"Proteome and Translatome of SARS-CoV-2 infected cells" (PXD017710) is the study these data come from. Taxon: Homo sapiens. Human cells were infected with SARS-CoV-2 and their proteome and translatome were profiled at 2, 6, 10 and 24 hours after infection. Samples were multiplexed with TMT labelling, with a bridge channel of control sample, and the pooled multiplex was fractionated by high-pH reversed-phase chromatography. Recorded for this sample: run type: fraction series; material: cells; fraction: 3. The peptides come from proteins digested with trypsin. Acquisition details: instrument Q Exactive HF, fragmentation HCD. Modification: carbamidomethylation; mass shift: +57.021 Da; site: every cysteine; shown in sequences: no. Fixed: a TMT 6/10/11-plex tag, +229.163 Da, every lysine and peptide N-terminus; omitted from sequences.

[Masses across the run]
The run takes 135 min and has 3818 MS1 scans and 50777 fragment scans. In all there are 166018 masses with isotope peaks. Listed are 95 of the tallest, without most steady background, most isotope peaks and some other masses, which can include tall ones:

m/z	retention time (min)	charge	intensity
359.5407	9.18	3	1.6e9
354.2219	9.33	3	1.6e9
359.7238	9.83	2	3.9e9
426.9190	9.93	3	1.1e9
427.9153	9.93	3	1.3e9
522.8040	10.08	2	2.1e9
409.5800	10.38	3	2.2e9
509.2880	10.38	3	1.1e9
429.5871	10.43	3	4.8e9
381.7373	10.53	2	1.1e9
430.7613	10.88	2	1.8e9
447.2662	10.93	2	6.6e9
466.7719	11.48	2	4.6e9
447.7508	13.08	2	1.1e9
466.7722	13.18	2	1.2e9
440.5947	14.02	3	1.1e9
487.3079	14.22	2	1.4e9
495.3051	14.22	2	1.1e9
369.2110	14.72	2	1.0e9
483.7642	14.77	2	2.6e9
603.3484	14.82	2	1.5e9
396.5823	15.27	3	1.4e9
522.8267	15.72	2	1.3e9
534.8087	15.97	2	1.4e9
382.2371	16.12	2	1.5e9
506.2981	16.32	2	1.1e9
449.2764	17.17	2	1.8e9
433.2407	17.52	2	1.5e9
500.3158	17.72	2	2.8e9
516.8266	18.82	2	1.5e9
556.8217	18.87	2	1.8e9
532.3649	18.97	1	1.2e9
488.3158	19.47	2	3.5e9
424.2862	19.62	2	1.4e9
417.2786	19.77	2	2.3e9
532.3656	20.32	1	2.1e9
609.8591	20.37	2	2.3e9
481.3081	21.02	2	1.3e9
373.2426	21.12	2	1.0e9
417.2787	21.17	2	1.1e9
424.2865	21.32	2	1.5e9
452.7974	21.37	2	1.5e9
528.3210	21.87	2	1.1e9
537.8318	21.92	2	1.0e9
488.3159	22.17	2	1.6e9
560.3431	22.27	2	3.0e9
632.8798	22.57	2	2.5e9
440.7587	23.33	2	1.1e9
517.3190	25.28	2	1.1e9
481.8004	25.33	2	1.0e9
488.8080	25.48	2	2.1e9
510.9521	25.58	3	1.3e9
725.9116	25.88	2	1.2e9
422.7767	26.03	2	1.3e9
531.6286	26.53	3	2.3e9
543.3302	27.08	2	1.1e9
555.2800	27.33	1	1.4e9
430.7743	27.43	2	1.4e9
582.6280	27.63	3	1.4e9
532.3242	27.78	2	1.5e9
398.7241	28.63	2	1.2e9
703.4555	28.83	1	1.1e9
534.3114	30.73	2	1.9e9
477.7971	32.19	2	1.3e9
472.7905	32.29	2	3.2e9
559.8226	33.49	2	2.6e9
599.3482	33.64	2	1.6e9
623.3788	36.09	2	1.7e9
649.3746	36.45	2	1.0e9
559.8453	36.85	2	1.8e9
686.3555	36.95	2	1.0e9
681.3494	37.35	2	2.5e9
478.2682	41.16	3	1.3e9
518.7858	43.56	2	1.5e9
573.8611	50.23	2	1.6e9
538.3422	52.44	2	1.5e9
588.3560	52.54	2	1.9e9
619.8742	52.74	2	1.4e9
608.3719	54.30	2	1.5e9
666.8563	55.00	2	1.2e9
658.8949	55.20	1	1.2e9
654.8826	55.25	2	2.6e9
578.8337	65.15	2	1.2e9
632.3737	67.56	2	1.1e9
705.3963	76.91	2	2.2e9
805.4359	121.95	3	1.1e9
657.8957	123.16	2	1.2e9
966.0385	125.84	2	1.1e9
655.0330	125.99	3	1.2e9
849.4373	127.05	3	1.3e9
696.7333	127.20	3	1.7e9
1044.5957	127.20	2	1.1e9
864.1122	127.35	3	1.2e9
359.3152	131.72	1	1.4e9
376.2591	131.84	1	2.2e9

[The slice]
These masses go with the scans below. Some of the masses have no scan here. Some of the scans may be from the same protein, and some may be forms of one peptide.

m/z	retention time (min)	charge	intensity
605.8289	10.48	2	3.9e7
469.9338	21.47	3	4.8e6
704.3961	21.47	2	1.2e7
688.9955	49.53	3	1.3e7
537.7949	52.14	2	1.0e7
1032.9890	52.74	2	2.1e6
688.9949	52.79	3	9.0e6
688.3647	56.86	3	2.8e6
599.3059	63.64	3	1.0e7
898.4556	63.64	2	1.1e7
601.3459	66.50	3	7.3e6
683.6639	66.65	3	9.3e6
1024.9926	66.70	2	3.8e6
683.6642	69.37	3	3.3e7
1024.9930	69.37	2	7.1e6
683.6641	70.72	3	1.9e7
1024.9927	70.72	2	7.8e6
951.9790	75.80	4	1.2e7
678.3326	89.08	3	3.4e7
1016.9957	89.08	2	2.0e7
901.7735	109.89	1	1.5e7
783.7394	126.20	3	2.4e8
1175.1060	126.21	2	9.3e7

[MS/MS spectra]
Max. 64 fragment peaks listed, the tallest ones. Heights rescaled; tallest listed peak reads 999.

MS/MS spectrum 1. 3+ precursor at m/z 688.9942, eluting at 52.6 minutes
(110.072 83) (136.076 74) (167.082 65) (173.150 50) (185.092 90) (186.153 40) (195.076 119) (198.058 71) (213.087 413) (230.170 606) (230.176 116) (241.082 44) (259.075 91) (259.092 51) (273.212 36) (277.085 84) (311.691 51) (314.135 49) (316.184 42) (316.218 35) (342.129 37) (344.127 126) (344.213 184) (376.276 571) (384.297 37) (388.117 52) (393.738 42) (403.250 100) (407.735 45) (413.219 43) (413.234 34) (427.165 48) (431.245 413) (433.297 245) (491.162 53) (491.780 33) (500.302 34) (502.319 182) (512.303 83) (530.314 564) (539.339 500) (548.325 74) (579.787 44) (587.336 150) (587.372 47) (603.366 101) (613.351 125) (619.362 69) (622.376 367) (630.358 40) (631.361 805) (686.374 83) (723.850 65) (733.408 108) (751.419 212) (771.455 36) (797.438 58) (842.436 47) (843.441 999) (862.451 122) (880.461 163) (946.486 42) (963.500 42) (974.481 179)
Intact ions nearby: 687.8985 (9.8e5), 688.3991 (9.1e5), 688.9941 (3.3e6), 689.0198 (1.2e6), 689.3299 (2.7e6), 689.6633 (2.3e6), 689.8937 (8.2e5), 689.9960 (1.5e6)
Candidates, best first: {"NSVTPDMM(+15.99)EEM(+15.99)YK": "near certain"}
Protein: Large ribosomal subunit protein uL18 (RPL5, P46777)
Fragment ions:
- y1, 376.276
- y2, 539.339
- y3, 686.374
- b1, 344.213
- b2, 431.245
- b3, 530.314
- b4, 631.361
- b6, 843.441
- b7, 974.481
- y3-CH4SO, 622.376
- y4-CH4SO, 751.419
- y5-CH4SO, 880.461
- b2-H2O, 413.234
- b3-H2O, 512.303
- b4-H2O, 613.351
- a1, 316.218
- a2, 403.250
- a3, 502.319
- a4, 603.366
- a7, 946.486
- internal-PD-CO, 185.092
- internal-PD, 213.087
- internal-EE-H2O, 241.082
- internal-M(+15.99)E-H2O, 259.075
- internal-EE, 259.092
- internal-M(+15.99)E, 277.085
- internal-TPD, 314.135
- internal-PDM, 344.127
- internal-PDMM(+15.99), 491.162
- immonium Y, 136.076
- whole tag, 230.170

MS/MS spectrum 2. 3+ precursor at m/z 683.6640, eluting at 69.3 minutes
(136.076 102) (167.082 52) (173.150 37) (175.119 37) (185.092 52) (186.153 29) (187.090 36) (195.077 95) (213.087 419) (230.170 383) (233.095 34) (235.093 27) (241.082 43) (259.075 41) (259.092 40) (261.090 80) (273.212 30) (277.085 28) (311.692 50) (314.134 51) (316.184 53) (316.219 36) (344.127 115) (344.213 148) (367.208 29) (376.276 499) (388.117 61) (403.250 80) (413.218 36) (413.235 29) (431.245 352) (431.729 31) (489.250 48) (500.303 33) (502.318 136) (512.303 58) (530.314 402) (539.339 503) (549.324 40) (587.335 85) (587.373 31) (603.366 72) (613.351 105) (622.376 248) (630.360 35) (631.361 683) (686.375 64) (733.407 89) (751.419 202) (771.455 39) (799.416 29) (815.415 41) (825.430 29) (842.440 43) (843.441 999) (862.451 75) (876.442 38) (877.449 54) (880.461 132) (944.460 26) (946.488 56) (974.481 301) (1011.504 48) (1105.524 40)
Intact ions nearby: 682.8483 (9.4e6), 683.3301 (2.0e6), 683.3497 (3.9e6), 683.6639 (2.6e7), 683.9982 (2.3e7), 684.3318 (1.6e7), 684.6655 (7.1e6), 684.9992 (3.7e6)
Compared with scan 1, the neutral mass is about 15.99 Da lighter. The peaks in common include scan 1's b2, b3, b4, b6, b7, y1, y2 and y3.
Candidates, best first: {"NSVTPDMMEEM(+15.99)YK": "near certain"}
Protein: Large ribosomal subunit protein uL18 (RPL5, P46777)
Fragment ions:
- y1, 376.276
- y2, 539.339
- y3, 686.375
- y4, 815.415
- y5, 944.460
- b1, 344.213
- b2, 431.245
- b3, 530.314
- b4, 631.361
- b6, 843.441
- b7, 974.481
- b8, 1105.524
- y3-CH4SO, 622.376
- y4-CH4SO, 751.419
- y5-CH4SO, 880.461
- y6-CH4SO, 1011.504
- b2-H2O, 413.235
- b3-H2O, 512.303
- b4-H2O, 613.351
- b6-H2O, 825.430
- a1, 316.219
- a2, 403.250
- a3, 502.318
- a4, 603.366
- a7, 946.488
- internal-PD-CO, 185.092
- internal-PD, 213.087
- internal-ME-CO, 233.095
- internal-EE-H2O, 241.082
- internal-EM(+15.99)-H2O, 259.075
- internal-EE, 259.092
- internal-ME, 261.090
- internal-EM(+15.99), 277.085
- internal-TPD, 314.134
- internal-PDM, 344.127
- immonium Y, 136.076
- whole tag, 230.170

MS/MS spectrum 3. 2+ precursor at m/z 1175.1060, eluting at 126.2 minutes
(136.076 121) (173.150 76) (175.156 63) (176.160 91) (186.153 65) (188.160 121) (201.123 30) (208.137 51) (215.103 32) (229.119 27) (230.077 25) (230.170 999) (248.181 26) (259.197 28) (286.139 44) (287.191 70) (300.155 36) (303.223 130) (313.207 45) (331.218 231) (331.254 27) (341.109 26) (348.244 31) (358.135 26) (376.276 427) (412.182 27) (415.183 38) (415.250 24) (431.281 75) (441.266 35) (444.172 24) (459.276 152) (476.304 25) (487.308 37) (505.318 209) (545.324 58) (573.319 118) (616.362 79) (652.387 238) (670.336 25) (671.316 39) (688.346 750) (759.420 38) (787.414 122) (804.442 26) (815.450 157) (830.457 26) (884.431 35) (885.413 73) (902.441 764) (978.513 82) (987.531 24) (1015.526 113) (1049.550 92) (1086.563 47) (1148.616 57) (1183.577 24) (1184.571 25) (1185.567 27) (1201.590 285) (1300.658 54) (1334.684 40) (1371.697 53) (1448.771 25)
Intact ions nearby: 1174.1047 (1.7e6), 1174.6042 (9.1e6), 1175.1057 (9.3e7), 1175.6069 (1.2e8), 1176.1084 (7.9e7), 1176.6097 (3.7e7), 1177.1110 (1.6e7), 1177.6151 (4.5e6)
Candidates, best first: {"TQNDVDIADVAYYFEK": "near certain"}
Protein: Epithelial cell adhesion molecule (EPCAM, P16422)
Fragment ions:
- y1, 376.276
- y2, 505.318
- y3, 652.387
- y4, 815.450
- y5, 978.513
- y6, 1049.550
- y7, 1148.616
- y9, 1334.684
- b1, 331.218
- b2, 459.276
- b3, 573.319
- b4, 688.346
- b5, 787.414
- b6, 902.441
- b7, 1015.526
- b8, 1086.563
- b9, 1201.590
- b10, 1300.658
- b11, 1371.697
- y2-H2O, 487.308
- b2-H2O, 441.266
- b4-H2O, 670.336
- b4-NH3, 671.316
- b6-H2O, 884.431
- b6-NH3, 885.413
- b9-H2O, 1183.577
- b9-NH3, 1184.571
- a1, 303.223
- a2, 431.281
- a3, 545.324
- a5, 759.420
- a7, 987.531
- internal-DI-CO, 201.123
- internal-DV, 215.103
- internal-DI, 229.119
- internal-ND, 230.077
- internal-ADV, 286.139
- internal-DIA, 300.155
- internal-QND, 358.135
- internal-DIAD, 415.183
- internal-NDVD, 444.172
- immonium Y, 136.076
- whole tag, 230.170
- b9-NH3 isotope, 1185.567

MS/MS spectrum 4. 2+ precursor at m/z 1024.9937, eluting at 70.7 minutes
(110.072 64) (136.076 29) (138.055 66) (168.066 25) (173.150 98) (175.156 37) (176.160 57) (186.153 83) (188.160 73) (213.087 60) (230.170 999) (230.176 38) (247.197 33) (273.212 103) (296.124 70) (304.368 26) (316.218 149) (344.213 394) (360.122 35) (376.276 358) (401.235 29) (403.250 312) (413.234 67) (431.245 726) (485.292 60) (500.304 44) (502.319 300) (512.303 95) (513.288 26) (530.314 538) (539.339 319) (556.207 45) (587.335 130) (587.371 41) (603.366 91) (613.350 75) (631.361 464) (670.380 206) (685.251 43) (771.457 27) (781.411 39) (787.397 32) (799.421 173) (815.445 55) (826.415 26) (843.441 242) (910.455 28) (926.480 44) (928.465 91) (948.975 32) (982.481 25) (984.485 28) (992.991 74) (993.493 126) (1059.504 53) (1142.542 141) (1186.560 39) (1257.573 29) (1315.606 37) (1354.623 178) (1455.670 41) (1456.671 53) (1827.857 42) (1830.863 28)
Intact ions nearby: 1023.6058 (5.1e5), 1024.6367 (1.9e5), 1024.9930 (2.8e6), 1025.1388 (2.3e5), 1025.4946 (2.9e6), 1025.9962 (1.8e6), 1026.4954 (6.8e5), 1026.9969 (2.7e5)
Same neutral mass as scan 2, at another charge. A modification may sit on another residue here, which would move the fragments between the two sites. Shared peaks include that scan's b1, b2, b3, b4, b6, y1 and y2.
Candidates, best first: {"NSVTPDM(+15.99)MEEMYK": "near certain"}
Protein: Large ribosomal subunit protein uL18 (RPL5, P46777)
Fragment ions:
- y1, 376.276
- y2, 539.339
- y3, 670.380
- y4, 799.421
- y5, 928.465
- y6, 1059.504
- b1, 344.213
- b2, 431.245
- b3, 530.314
- b4, 631.361
- b6, 843.441
- y4-H2O, 781.411
- y5-H2O, 910.455
- y7-CH4SO, 1142.542
- y8-CH4SO, 1257.573
- y9-CH4SO, 1354.623
- y10-CH4SO, 1455.670
- b2-H2O, 413.234
- b3-H2O, 512.303
- b3-NH3, 513.288
- b4-H2O, 613.350
- b6-NH3, 826.415
- b7-CH4SO, 926.480
- b9-CH4SO, 1186.560
- b10-CH4SO, 1315.606
- a1, 316.218
- a2, 403.250
- a3, 502.319
- a4, 603.366
- a6, 815.445
- parent-CH4SO++, 992.991
- internal-PD, 213.087
- internal-PDM(+15.99), 360.122
- immonium Y, 136.076
- whole tag, 230.170
- parent-CH4SO++ isotope, 993.493
- y10-CH4SO isotope, 1456.671

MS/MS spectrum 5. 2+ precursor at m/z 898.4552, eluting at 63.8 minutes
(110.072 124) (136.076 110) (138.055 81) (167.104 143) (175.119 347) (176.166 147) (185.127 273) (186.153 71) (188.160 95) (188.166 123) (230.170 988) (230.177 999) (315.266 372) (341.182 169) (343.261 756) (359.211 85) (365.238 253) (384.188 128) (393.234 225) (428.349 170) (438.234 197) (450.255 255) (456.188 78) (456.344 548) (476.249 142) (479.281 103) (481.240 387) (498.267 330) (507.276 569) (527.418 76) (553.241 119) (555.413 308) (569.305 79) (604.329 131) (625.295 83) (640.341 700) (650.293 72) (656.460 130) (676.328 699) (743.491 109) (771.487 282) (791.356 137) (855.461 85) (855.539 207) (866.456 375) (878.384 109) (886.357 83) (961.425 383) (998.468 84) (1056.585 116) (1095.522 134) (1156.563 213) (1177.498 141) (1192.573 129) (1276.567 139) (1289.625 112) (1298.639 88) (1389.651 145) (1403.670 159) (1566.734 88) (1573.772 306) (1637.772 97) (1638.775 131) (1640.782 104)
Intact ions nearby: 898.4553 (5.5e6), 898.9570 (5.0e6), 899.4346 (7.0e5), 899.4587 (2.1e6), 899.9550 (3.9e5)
Candidates, best first: {"YGGPPPGWDAAPPER": "near certain"}
Protein: APOBEC1 complementation factor (A1CF, Q9NQ94)
Fragment ions:
- y1, 175.119
- y4, 498.267
- y5, 569.305
- y6, 640.341
- y9, 998.468
- y10, 1095.522
- y11, 1192.573
- y12, 1289.625
- y14, 1403.670
- b1, 393.234
- b2, 450.255
- b3, 507.276
- b4, 604.329
- b7, 855.461
- b9, 1156.563
- b11, 1298.639
- y3-NH3, 384.188
- y4-NH3, 481.240
- a1, 365.238
- a3, 479.281
- internal-PGWD, 456.188
- internal-PPGWD, 553.241
- internal-PPPGWD, 650.293
- immonium Y, 136.076
- whole tag, 230.170

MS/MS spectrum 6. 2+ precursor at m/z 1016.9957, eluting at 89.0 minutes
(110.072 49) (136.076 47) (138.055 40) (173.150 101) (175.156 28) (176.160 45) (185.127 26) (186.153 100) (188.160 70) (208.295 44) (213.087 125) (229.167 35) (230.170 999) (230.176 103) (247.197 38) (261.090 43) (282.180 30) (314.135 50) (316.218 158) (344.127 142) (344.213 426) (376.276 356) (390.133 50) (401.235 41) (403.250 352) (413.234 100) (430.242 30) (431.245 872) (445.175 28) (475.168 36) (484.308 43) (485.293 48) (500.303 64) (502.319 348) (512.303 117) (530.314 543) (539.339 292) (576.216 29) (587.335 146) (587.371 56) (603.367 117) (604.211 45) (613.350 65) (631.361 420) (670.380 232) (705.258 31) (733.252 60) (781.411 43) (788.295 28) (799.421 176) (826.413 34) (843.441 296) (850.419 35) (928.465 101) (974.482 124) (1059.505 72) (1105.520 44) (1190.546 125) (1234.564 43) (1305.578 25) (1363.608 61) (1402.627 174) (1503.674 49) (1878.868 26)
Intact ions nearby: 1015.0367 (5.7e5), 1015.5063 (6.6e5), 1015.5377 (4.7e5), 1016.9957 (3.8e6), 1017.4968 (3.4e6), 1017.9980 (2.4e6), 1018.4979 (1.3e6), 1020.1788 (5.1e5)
Against scan 2, the neutral mass is about 15.99 Da lighter. The peaks in common include scan 2's b2, b3, b4, b6, b7, b8, y1 and y2. Moved by the same mass: that scan's y3 to 670.380, y4 to 799.421, y5 to 928.465.
Candidates, best first: {"NSVTPDMMEEMYK": "near certain"}
Protein: Large ribosomal subunit protein uL18 (RPL5, P46777)
Fragment ions:
- y1, 376.276
- y2, 539.339
- y3, 670.380
- y4, 799.421
- y5, 928.465
- y6, 1059.505
- y7, 1190.546
- y8, 1305.578
- y9, 1402.627
- y10, 1503.674
- b1, 344.213
- b2, 431.245
- b3, 530.314
- b4, 631.361
- b6, 843.441
- b7, 974.482
- b8, 1105.520
- b9, 1234.564
- b10, 1363.608
- y4-H2O, 781.411
- b2-H2O, 413.234
- b3-H2O, 512.303
- b4-H2O, 613.350
- b6-NH3, 826.413
- a1, 316.218
- a2, 403.250
- a3, 502.319
- a4, 603.367
- internal-PD, 213.087
- internal-ME, 261.090
- internal-TPD, 314.135
- internal-PDM, 344.127
- internal-MEE, 390.133
- internal-TPDM, 445.175
- internal-PDMM, 475.168
- internal-PDMME, 604.211
- internal-PDMMEE, 733.252
- immonium Y, 136.076
- whole tag, 230.170

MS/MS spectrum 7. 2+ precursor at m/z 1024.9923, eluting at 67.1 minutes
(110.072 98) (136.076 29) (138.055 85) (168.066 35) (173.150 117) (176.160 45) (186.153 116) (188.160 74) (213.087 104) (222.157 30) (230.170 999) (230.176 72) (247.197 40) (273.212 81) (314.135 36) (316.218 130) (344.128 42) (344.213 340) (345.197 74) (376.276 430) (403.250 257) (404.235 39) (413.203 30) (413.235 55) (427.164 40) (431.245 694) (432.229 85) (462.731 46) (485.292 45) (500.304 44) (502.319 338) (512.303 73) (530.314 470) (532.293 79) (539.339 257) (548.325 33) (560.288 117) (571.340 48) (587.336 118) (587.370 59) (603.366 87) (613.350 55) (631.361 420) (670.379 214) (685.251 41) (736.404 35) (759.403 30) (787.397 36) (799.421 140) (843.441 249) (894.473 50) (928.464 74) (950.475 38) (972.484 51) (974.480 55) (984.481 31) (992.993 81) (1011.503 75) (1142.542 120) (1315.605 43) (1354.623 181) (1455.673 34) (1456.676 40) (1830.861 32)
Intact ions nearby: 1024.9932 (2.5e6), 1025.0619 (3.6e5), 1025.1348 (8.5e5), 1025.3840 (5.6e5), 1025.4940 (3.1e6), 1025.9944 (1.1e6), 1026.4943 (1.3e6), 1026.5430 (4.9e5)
Same neutral mass as scan 2, in a different charge state, but 2 min earlier. A modification may sit on another residue here, which would move the fragments between the two sites. Shared peaks include scan 2's b1, b2, b3, b4, b6, b7, y1 and y2.
Candidates, best first: {"NSVTPDMM(+15.99)EEMYK": "very likely"}
Protein: Large ribosomal subunit protein uL18 (RPL5, P46777)
Fragment ions:
- y1, 376.276
- y2, 539.339
- y3, 670.379
- y4, 799.421
- y5, 928.464
- b1, 344.213
- b2, 431.245
- b3, 530.314
- b4, 631.361
- b6, 843.441
- b7, 974.480
- y6-CH4SO, 1011.503
- y7-CH4SO, 1142.542
- y9-CH4SO, 1354.623
- y10-CH4SO, 1455.673
- b2-H2O, 413.235
- b3-H2O, 512.303
- b4-H2O, 613.350
- b10-CH4SO, 1315.605
- a1, 316.218
- a2, 403.250
- a3, 502.319
- a4, 603.366
- parent-CH4SO++, 992.993
- internal-PD, 213.087
- internal-TPD, 314.135
- internal-PDM, 344.128
- internal-VTPD, 413.203
- immonium Y, 136.076
- whole tag, 230.170
- y10-CH4SO isotope, 1456.676

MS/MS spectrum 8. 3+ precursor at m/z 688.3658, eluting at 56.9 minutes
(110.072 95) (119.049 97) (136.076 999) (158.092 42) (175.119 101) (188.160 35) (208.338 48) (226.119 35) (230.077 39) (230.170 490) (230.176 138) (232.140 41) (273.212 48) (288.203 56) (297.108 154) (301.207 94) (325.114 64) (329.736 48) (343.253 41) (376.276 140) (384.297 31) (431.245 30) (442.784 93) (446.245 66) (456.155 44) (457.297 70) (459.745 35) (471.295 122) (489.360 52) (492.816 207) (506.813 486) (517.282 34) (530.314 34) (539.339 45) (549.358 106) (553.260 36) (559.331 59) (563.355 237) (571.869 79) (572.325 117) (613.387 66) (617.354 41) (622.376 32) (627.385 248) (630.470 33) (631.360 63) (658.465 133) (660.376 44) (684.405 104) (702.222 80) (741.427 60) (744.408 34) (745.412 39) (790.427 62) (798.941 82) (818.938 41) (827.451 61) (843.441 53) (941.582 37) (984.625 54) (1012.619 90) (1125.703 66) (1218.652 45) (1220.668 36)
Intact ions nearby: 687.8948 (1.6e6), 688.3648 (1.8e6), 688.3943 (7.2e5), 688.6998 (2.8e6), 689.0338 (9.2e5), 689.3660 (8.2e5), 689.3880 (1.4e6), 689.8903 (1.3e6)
Candidates, best first: {"AKPEGALQNNDGLYD": "near certain"}
Protein: Epithelial cell adhesion molecule (EPCAM, P16422)
Fragment ions:
- y2, 297.108
- b1, 301.207
- b2, 658.465
- b2++, 329.736
- b4++, 442.784
- b5, 941.582
- b5++, 471.295
- b6, 1012.619
- b6++, 506.813
- b7, 1125.703
- b7++, 563.355
- b8++, 627.385
- b9++, 684.405
- b10++, 741.427
- b11++, 798.941
- b12++, 827.451
- b11-NH3++, 790.427
- b12-NH3++, 818.938
- a1, 273.212
- a2, 630.470
- a6, 984.625
- internal-ND, 230.077
- immonium Y, 136.076
- whole tag, 230.170

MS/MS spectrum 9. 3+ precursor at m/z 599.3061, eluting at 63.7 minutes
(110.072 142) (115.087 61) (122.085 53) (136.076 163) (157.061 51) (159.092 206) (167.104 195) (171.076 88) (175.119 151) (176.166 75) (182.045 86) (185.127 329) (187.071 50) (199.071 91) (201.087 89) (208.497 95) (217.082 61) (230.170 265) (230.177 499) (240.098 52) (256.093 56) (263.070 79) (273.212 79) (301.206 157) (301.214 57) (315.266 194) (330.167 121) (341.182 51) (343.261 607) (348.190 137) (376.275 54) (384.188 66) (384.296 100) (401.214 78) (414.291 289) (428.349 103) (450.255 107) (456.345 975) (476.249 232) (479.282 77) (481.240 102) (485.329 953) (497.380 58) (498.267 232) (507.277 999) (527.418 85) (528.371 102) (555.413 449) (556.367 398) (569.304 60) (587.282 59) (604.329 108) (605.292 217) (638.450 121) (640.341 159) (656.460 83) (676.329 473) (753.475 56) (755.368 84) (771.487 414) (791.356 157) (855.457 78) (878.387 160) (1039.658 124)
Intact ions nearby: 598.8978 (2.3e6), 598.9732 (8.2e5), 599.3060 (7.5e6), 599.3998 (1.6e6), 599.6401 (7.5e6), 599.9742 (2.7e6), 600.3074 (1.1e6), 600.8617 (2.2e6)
Same neutral mass as scan 5, in a different charge state and at about the same time. Recurring here: scan 5's b2, b3, b4, b7, y1, y4, y5 and y6.
Candidates, best first: {"YGGPPPGWDAAPPER": "near certain"}
Protein: APOBEC1 complementation factor (A1CF, Q9NQ94)
Fragment ions:
- y1, 175.119
- y3, 401.214
- y4, 498.267
- y5, 569.304
- y6, 640.341
- y7, 755.368
- b2, 450.255
- b3, 507.277
- b4, 604.329
- b7, 855.457
- y3-NH3, 384.188
- y4-NH3, 481.240
- a3, 479.282
- immonium Y, 136.076
- immonium W, 159.092
- whole tag, 230.170

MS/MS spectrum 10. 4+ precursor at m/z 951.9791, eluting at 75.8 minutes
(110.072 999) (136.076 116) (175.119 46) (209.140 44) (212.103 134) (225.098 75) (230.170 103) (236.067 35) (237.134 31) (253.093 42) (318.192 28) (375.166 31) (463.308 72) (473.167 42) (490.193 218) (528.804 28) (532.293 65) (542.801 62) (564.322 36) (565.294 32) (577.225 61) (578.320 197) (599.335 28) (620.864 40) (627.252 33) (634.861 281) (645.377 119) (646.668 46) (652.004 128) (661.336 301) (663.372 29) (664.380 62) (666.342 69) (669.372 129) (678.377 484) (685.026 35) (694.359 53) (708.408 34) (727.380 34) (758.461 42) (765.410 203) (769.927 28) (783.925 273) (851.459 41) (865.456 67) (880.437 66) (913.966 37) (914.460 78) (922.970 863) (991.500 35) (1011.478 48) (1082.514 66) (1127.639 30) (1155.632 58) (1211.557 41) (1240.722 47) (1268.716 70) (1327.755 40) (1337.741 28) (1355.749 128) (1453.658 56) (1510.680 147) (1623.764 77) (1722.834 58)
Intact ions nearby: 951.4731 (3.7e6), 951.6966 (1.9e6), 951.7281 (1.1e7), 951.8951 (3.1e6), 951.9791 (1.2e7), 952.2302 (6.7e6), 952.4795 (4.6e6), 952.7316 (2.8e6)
Candidates, best first: no reliable match

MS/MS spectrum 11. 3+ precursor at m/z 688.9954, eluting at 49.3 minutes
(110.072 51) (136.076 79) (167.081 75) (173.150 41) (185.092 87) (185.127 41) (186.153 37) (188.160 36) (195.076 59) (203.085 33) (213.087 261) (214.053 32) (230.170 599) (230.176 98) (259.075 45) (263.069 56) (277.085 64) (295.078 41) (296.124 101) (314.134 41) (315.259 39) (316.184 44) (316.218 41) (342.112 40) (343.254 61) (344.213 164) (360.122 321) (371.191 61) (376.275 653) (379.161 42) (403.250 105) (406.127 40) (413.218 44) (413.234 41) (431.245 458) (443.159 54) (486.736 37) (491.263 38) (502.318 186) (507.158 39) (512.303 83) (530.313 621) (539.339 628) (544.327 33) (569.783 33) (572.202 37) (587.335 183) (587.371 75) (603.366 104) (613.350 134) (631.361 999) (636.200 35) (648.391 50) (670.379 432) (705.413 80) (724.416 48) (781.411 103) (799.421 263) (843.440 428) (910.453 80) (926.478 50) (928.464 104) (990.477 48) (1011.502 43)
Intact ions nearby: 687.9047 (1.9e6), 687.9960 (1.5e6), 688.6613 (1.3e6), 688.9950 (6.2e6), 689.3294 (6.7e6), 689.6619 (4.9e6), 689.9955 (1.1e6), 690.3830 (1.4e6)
Same precursor as scan 1, but 3 min earlier. A modification may sit on another residue here, which would move the fragments between the two sites. Recurring here: scan 1's b1, b2, b3, b4, b6, y1 and y2.
Candidates, best first: {"NSVTPDM(+15.99)M(+15.99)EEMYK": "near certain"}
Protein: Large ribosomal subunit protein uL18 (RPL5, P46777)
Fragment ions:
- y1, 376.275
- y2, 539.339
- y3, 670.379
- y4, 799.421
- y5, 928.464
- b1, 344.213
- b2, 431.245
- b3, 530.313
- b4, 631.361
- b6, 843.440
- b7, 990.477
- y4-H2O, 781.411
- y5-H2O, 910.453
- y6-CH4SO, 1011.502
- b2-H2O, 413.234
- b3-H2O, 512.303
- b4-H2O, 613.350
- b7-CH4SO, 926.478
- a1, 316.218
- a2, 403.250
- a3, 502.318
- a4, 603.366
- internal-PD-CO, 185.092
- internal-PD, 213.087
- internal-M(+15.99)E-H2O, 259.075
- internal-DM(+15.99), 263.069
- internal-M(+15.99)E, 277.085
- internal-M(+15.99)M(+15.99), 295.078
- internal-TPD-H2O, 296.124
- internal-TPD, 314.134
- internal-PDM(+15.99), 360.122
- internal-M(+15.99)EE, 406.127
- internal-PDM(+15.99)M(+15.99), 507.158
- internal-PDM(+15.99)M(+15.99)E, 636.200
- immonium Y, 136.076
- whole tag, 230.170

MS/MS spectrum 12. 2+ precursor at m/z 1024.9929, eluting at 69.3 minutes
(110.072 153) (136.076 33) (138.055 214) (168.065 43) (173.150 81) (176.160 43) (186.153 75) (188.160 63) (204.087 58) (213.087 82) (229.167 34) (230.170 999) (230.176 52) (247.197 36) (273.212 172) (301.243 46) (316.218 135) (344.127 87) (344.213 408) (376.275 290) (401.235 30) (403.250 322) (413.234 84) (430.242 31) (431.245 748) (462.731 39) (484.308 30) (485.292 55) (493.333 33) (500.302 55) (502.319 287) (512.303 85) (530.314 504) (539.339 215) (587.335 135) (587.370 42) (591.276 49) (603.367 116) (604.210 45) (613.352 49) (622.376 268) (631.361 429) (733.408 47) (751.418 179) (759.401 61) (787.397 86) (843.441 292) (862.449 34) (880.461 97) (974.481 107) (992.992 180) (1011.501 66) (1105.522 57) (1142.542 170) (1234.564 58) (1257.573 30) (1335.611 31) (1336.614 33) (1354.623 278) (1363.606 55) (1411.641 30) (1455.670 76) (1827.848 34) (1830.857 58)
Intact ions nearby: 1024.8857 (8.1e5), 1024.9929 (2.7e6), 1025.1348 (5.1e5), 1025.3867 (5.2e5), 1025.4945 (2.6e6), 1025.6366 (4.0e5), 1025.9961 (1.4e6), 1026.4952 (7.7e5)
The same neutral mass as scan 2, in a different charge state and at about the same time. Recurring here: scan 2's b2, b3, b4, b6, b7, b8, y1 and y2.
Candidates, best first: {"NSVTPDMMEEM(+15.99)YK": "near certain"}
Protein: Large ribosomal subunit protein uL18 (RPL5, P46777)
Fragment ions:
- y1, 376.275
- y2, 539.339
- b1, 344.213
- b2, 431.245
- b3, 530.314
- b4, 631.361
- b6, 843.441
- b7, 974.481
- b8, 1105.522
- b9, 1234.564
- b10, 1363.606
- y3-CH4SO, 622.376
- y4-CH4SO, 751.418
- y5-CH4SO, 880.461
- y6-CH4SO, 1011.501
- y7-CH4SO, 1142.542
- y8-CH4SO, 1257.573
- y9-CH4SO, 1354.623
- y10-CH4SO, 1455.670
- b2-H2O, 413.234
- b3-H2O, 512.303
- b4-H2O, 613.352
- a1, 316.218
- a2, 403.250
- a3, 502.319
- a4, 603.367
- a10, 1335.611
- parent-CH4SO++, 992.992
- internal-PD, 213.087
- internal-PDM, 344.127
- internal-PDMME, 604.210
- immonium Y, 136.076
- whole tag, 230.170
- a10 isotope, 1336.614

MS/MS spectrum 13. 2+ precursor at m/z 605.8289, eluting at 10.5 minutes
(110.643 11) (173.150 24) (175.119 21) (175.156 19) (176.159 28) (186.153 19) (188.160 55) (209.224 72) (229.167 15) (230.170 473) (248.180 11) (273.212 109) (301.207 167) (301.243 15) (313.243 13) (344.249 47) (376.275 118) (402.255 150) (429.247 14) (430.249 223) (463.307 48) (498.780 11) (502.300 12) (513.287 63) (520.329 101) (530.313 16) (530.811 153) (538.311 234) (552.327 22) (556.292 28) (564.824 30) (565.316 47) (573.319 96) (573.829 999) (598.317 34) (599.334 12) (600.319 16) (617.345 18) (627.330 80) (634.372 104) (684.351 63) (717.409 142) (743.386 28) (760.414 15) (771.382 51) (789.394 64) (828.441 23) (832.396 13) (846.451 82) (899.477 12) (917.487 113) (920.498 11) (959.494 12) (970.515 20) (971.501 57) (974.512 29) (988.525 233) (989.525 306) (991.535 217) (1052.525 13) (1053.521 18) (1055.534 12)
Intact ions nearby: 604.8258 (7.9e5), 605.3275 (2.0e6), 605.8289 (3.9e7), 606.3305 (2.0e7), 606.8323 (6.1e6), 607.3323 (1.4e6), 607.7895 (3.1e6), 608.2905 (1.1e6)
Candidates, best first: {"AEM(+15.99)NGSK": "near certain"}
Protein: Epithelial cell adhesion molecule (EPCAM, P16422)
Fragment ions:
- y1, 376.275
- y2, 463.307
- y3, 520.329
- y4, 634.372
- b1, 301.207
- b2, 430.249
- y4-NH3, 617.345
- y5-CH4SO, 717.409
- y6-CH4SO, 846.451
- b3-CH4SO, 513.287
- b4-CH4SO, 627.330
- b5-CH4SO, 684.351
- b6-CH4SO, 771.382
- a1, 273.212
- a2, 402.255
- parent-CH4SO++, 573.829
- whole tag, 230.170

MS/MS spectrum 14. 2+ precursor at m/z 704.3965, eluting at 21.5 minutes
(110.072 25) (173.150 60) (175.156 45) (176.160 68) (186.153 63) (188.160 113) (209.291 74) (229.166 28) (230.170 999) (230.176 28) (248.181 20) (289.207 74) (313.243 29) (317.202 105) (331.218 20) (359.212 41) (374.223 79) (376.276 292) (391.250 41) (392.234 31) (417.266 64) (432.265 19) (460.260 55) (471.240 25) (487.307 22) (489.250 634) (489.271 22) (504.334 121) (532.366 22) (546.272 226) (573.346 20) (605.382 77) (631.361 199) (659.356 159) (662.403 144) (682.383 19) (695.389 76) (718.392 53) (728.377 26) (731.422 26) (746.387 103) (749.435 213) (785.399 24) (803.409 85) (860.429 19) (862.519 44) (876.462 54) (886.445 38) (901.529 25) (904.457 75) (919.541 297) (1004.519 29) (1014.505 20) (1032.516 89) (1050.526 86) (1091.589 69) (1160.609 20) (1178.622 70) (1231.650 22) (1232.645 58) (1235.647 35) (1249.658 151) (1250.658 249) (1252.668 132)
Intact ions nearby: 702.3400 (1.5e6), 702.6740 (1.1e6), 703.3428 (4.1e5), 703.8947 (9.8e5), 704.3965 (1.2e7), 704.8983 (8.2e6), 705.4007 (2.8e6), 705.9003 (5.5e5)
Candidates, best first: {"SGDGLSGTQK": "near certain"}
Protein: APOBEC1 complementation factor (A1CF, Q9NQ94)
Fragment ions:
- y1, 376.276
- y2, 504.334
- y3, 605.382
- y4, 662.403
- y5, 749.435
- y6, 862.519
- y7, 919.541
- y9, 1091.589
- b1, 317.202
- b2, 374.223
- b3, 489.250
- b4, 546.272
- b5, 659.356
- b6, 746.387
- b7, 803.409
- b8, 904.457
- b9, 1032.516
- y2-NH3, 487.307
- y5-H2O, 731.422
- y7-H2O, 901.529
- b3-H2O, 471.240
- b6-H2O, 728.377
- b7-H2O, 785.399
- b8-H2O, 886.445
- b9-H2O, 1014.505
- a1, 289.207
- a5, 631.361
- a6, 718.392
- a8, 876.462
- a9, 1004.519
- parent-H2O++, 695.389
- whole tag, 230.170

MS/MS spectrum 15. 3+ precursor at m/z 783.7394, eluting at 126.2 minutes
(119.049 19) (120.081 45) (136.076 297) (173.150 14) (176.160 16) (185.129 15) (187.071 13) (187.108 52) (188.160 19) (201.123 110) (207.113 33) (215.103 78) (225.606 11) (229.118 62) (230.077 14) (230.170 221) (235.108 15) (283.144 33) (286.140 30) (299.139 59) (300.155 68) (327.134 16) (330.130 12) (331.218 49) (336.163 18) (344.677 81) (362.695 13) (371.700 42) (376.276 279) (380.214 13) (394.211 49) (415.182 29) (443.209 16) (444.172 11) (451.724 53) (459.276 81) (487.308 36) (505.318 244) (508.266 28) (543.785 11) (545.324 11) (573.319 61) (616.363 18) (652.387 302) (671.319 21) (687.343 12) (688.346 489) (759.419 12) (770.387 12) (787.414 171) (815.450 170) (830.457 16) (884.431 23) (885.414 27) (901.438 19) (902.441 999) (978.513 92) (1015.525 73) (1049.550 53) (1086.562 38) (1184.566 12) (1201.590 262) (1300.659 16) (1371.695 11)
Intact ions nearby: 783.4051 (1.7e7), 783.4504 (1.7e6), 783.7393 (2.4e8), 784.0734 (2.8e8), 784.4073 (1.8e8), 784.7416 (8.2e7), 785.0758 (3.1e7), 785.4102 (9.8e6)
The same neutral mass as scan 3, in a different charge state and at about the same time. Shared peaks include scan 3's b10, b11, y1, y2, y3, y4, y5 and y6.
Candidates, best first: {"TQNDVDIADVAYYFEK": "near certain"}
Protein: Epithelial cell adhesion molecule (EPCAM, P16422)
Fragment ions:
- y1, 376.276
- y2, 505.318
- y3, 652.387
- y4, 815.450
- y5, 978.513
- y6, 1049.550
- b1, 331.218
- b2, 459.276
- b3, 573.319
- b4, 688.346
- b5, 787.414
- b6, 902.441
- b7, 1015.525
- b8, 1086.562
- b9, 1201.590
- b10, 1300.659
- b11, 1371.695
- y2-H2O, 487.308
- b4-NH3, 671.319
- b5-NH3, 770.387
- b6-H2O, 884.431
- b6-NH3, 885.414
- b9-NH3, 1184.566
- a3, 545.324
- a5, 759.419
- internal-IA, 185.129
- internal-AD, 187.071
- internal-DV-CO, 187.108
- internal-DI-CO, 201.123
- internal-AY-CO, 207.113
- internal-DV, 215.103
- internal-DI, 229.118
- internal-ND, 230.077
- internal-AY, 235.108
- internal-ADV, 286.140
- internal-YY-CO, 299.139
- internal-DIA, 300.155
- internal-YY, 327.134
- internal-DVD, 330.130
- internal-DIAD, 415.182
- internal-NDVD, 444.172
- immonium F, 120.081
- immonium Y, 136.076
- whole tag, 230.170

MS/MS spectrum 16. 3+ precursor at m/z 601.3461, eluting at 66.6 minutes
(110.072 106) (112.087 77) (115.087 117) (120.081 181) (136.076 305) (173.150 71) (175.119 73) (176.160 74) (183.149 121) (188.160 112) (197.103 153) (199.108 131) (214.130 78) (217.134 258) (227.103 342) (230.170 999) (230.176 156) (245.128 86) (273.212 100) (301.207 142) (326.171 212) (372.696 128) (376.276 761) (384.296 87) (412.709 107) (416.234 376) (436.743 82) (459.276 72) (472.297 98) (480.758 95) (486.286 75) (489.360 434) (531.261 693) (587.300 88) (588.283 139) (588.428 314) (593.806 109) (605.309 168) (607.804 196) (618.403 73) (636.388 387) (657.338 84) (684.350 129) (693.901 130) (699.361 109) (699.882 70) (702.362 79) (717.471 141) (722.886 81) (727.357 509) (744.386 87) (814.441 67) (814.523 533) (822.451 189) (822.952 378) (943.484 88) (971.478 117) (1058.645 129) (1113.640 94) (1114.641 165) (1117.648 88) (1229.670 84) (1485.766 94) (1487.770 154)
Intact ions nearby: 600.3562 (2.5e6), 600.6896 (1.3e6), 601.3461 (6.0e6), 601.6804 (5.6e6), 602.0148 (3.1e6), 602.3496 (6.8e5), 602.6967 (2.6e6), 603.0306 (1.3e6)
Candidates, best first: unknown

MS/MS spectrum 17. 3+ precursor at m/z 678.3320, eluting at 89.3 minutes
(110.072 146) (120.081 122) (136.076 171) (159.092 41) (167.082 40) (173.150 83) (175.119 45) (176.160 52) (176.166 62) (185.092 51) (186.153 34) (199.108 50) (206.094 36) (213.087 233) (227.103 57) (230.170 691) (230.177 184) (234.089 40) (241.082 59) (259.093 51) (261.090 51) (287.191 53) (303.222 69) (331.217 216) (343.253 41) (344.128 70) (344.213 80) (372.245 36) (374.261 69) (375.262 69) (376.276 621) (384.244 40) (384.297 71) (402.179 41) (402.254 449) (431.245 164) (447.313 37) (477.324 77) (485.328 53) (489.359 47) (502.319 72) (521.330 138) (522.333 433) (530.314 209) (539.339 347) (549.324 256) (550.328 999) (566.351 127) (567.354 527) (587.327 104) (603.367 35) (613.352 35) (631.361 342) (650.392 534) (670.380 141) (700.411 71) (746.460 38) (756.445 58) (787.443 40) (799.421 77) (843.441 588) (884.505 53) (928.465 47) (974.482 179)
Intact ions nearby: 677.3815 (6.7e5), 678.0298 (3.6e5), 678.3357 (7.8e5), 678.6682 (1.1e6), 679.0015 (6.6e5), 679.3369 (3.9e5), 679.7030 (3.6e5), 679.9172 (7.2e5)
Same neutral mass as scan 6, at another charge and at about the same time. The peaks in common include scan 6's b4, b6, b7, y1, y2, y3, y4 and y5.
Candidates, best first: {"NSVTPDMMEEMYK": "near certain"}
Protein: Large ribosomal subunit protein uL18 (RPL5, P46777)
Fragment ions:
- y1, 376.276
- y2, 539.339
- y3, 670.380
- y4, 799.421
- y5, 928.465
- b1, 344.213
- b2, 431.245
- b3, 530.314
- b4, 631.361
- b6, 843.441
- b7, 974.482
- y2-H2O, 521.330
- b4-H2O, 613.352
- a3, 502.319
- a4, 603.367
- internal-PDM, 344.128
- immonium Y, 136.076
- whole tag, 230.170

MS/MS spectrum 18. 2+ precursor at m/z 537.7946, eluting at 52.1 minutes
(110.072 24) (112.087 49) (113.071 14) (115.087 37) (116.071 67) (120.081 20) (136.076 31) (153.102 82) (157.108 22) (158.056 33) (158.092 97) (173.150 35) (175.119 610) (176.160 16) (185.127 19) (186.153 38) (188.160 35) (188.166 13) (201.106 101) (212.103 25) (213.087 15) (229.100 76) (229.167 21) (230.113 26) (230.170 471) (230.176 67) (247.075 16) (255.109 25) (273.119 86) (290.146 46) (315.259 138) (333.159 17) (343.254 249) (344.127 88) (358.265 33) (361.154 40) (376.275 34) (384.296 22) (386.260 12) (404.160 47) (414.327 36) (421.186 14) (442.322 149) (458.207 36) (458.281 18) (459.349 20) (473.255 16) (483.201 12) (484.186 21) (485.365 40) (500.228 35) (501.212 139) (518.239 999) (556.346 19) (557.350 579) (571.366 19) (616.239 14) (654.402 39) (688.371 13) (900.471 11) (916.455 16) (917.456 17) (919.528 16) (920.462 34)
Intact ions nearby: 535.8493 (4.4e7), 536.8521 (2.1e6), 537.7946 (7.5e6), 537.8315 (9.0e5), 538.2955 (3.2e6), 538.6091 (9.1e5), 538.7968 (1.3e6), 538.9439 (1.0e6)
Candidates, best first: {"LVDPMDR": "near certain"}
Protein: Amyloid beta precursor protein binding family B member 2 (APBB2, Q92870) (or a close relative)
Fragment ions:
- y1, 175.119
- y2, 290.146
- y3, 421.186
- y4, 518.239
- b1, 343.254
- b2, 442.322
- b3, 557.350
- b4, 654.402
- b6, 900.471
- y1-H2O, 157.108
- y1-NH3, 158.092
- y2-NH3, 273.119
- y3-NH3, 404.160
- y4-H2O, 500.228
- y4-NH3, 501.212
- y5-NH3, 616.239
- a1, 315.259
- a2, 414.327
- internal-PM-CO, 201.106
- internal-DP, 213.087
- internal-PM, 229.100
- internal-MD, 247.075
- internal-DPM, 344.127
- immonium R-NH3, 112.087
- whole tag, 230.170

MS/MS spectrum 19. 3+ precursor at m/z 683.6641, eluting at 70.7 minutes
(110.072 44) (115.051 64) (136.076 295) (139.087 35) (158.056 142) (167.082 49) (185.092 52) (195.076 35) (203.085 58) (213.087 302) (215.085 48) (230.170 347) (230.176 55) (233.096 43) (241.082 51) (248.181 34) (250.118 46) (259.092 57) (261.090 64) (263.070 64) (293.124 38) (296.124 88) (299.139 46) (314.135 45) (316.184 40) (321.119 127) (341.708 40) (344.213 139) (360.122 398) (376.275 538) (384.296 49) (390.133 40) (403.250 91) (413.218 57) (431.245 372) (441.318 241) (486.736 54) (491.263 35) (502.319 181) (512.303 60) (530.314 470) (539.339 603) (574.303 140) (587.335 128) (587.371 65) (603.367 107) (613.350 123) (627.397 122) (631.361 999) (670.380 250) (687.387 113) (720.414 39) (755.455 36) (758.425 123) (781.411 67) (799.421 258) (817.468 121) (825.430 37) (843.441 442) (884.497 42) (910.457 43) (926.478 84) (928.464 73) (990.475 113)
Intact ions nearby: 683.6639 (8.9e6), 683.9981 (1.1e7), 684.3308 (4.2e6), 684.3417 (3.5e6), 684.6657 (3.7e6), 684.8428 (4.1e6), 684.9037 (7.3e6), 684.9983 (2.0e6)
Same precursor as scan 2. A modification may sit on another residue here, which would move the fragments between the two sites. Shared peaks include that scan's b1, b2, b3, b4, b6, y1 and y2.
Candidates, best first: {"NSVTPDM(+15.99)MEEMYK": "very likely"}
Protein: Large ribosomal subunit protein uL18 (RPL5, P46777)
Fragment ions:
- y1, 376.275
- y2, 539.339
- y3, 670.380
- y4, 799.421
- y5, 928.464
- b1, 344.213
- b2, 431.245
- b3, 530.314
- b4, 631.361
- b6, 843.441
- b7, 990.475
- y4-H2O, 781.411
- y5-H2O, 910.457
- b3-H2O, 512.303
- b4-H2O, 613.350
- b6-H2O, 825.430
- b7-CH4SO, 926.478
- a2, 403.250
- a3, 502.319
- a4, 603.367
- internal-PD-CO, 185.092
- internal-PD, 213.087
- internal-ME-CO, 233.096
- internal-EE-H2O, 241.082
- internal-EE, 259.092
- internal-ME, 261.090
- internal-DM(+15.99), 263.070
- internal-TPD-H2O, 296.124
- internal-TPD, 314.135
- internal-PDM(+15.99), 360.122
- internal-MEE, 390.133
- immonium Y, 136.076
- whole tag, 230.170
Likely co-fragmented peptide: AASDIAMTELPPTHPIR/3 at m/z 683.71, with b4 574.303, b5 687.387, y6 720.414, b6 758.425, y7 817.468

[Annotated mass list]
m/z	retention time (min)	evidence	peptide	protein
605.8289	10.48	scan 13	AEM(+15.99)NGSK	EPCAM
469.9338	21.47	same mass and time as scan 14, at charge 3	SGDGLSGTQK	A1CF
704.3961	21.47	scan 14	SGDGLSGTQK	A1CF
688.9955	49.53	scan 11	NSVTPDM(+15.99)M(+15.99)EEMYK	RPL5
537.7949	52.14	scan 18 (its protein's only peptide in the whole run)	LVDPMDR	APBB2 (or a close relative) (rests on one peptide)
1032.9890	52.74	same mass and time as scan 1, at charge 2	NSVTPDMM(+15.99)EEM(+15.99)YK	RPL5
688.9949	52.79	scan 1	NSVTPDMM(+15.99)EEM(+15.99)YK	RPL5
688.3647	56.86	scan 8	AKPEGALQNNDGLYD	EPCAM
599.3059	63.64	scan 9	YGGPPPGWDAAPPER	A1CF
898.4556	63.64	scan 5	YGGPPPGWDAAPPER	A1CF
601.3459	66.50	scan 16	no label	-
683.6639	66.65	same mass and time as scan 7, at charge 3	NSVTPDMM(+15.99)EEMYK	RPL5
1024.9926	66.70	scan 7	NSVTPDMM(+15.99)EEMYK	RPL5
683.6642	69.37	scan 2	NSVTPDMMEEM(+15.99)YK	RPL5
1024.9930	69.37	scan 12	NSVTPDMMEEM(+15.99)YK	RPL5
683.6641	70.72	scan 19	NSVTPDM(+15.99)MEEMYK	RPL5
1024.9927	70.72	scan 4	NSVTPDM(+15.99)MEEMYK	RPL5
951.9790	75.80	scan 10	no label	-
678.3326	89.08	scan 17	NSVTPDMMEEMYK	RPL5
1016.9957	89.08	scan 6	NSVTPDMMEEMYK	RPL5
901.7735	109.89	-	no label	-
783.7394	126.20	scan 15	TQNDVDIADVAYYFEK	EPCAM
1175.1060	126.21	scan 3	TQNDVDIADVAYYFEK	EPCAM

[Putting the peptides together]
- Scans 3, 8, 13 and 15: 3 peptides of Epithelial cell adhesion molecule (EPCAM, P16422). These scans cover residues 71-77, 82-96 and 203-218 of its 314 residues.
- Scans 5, 9 and 14: 2 peptides of APOBEC1 complementation factor (A1CF, Q9NQ94). These scans cover residues 7-16 and 40-54 of its 594 residues.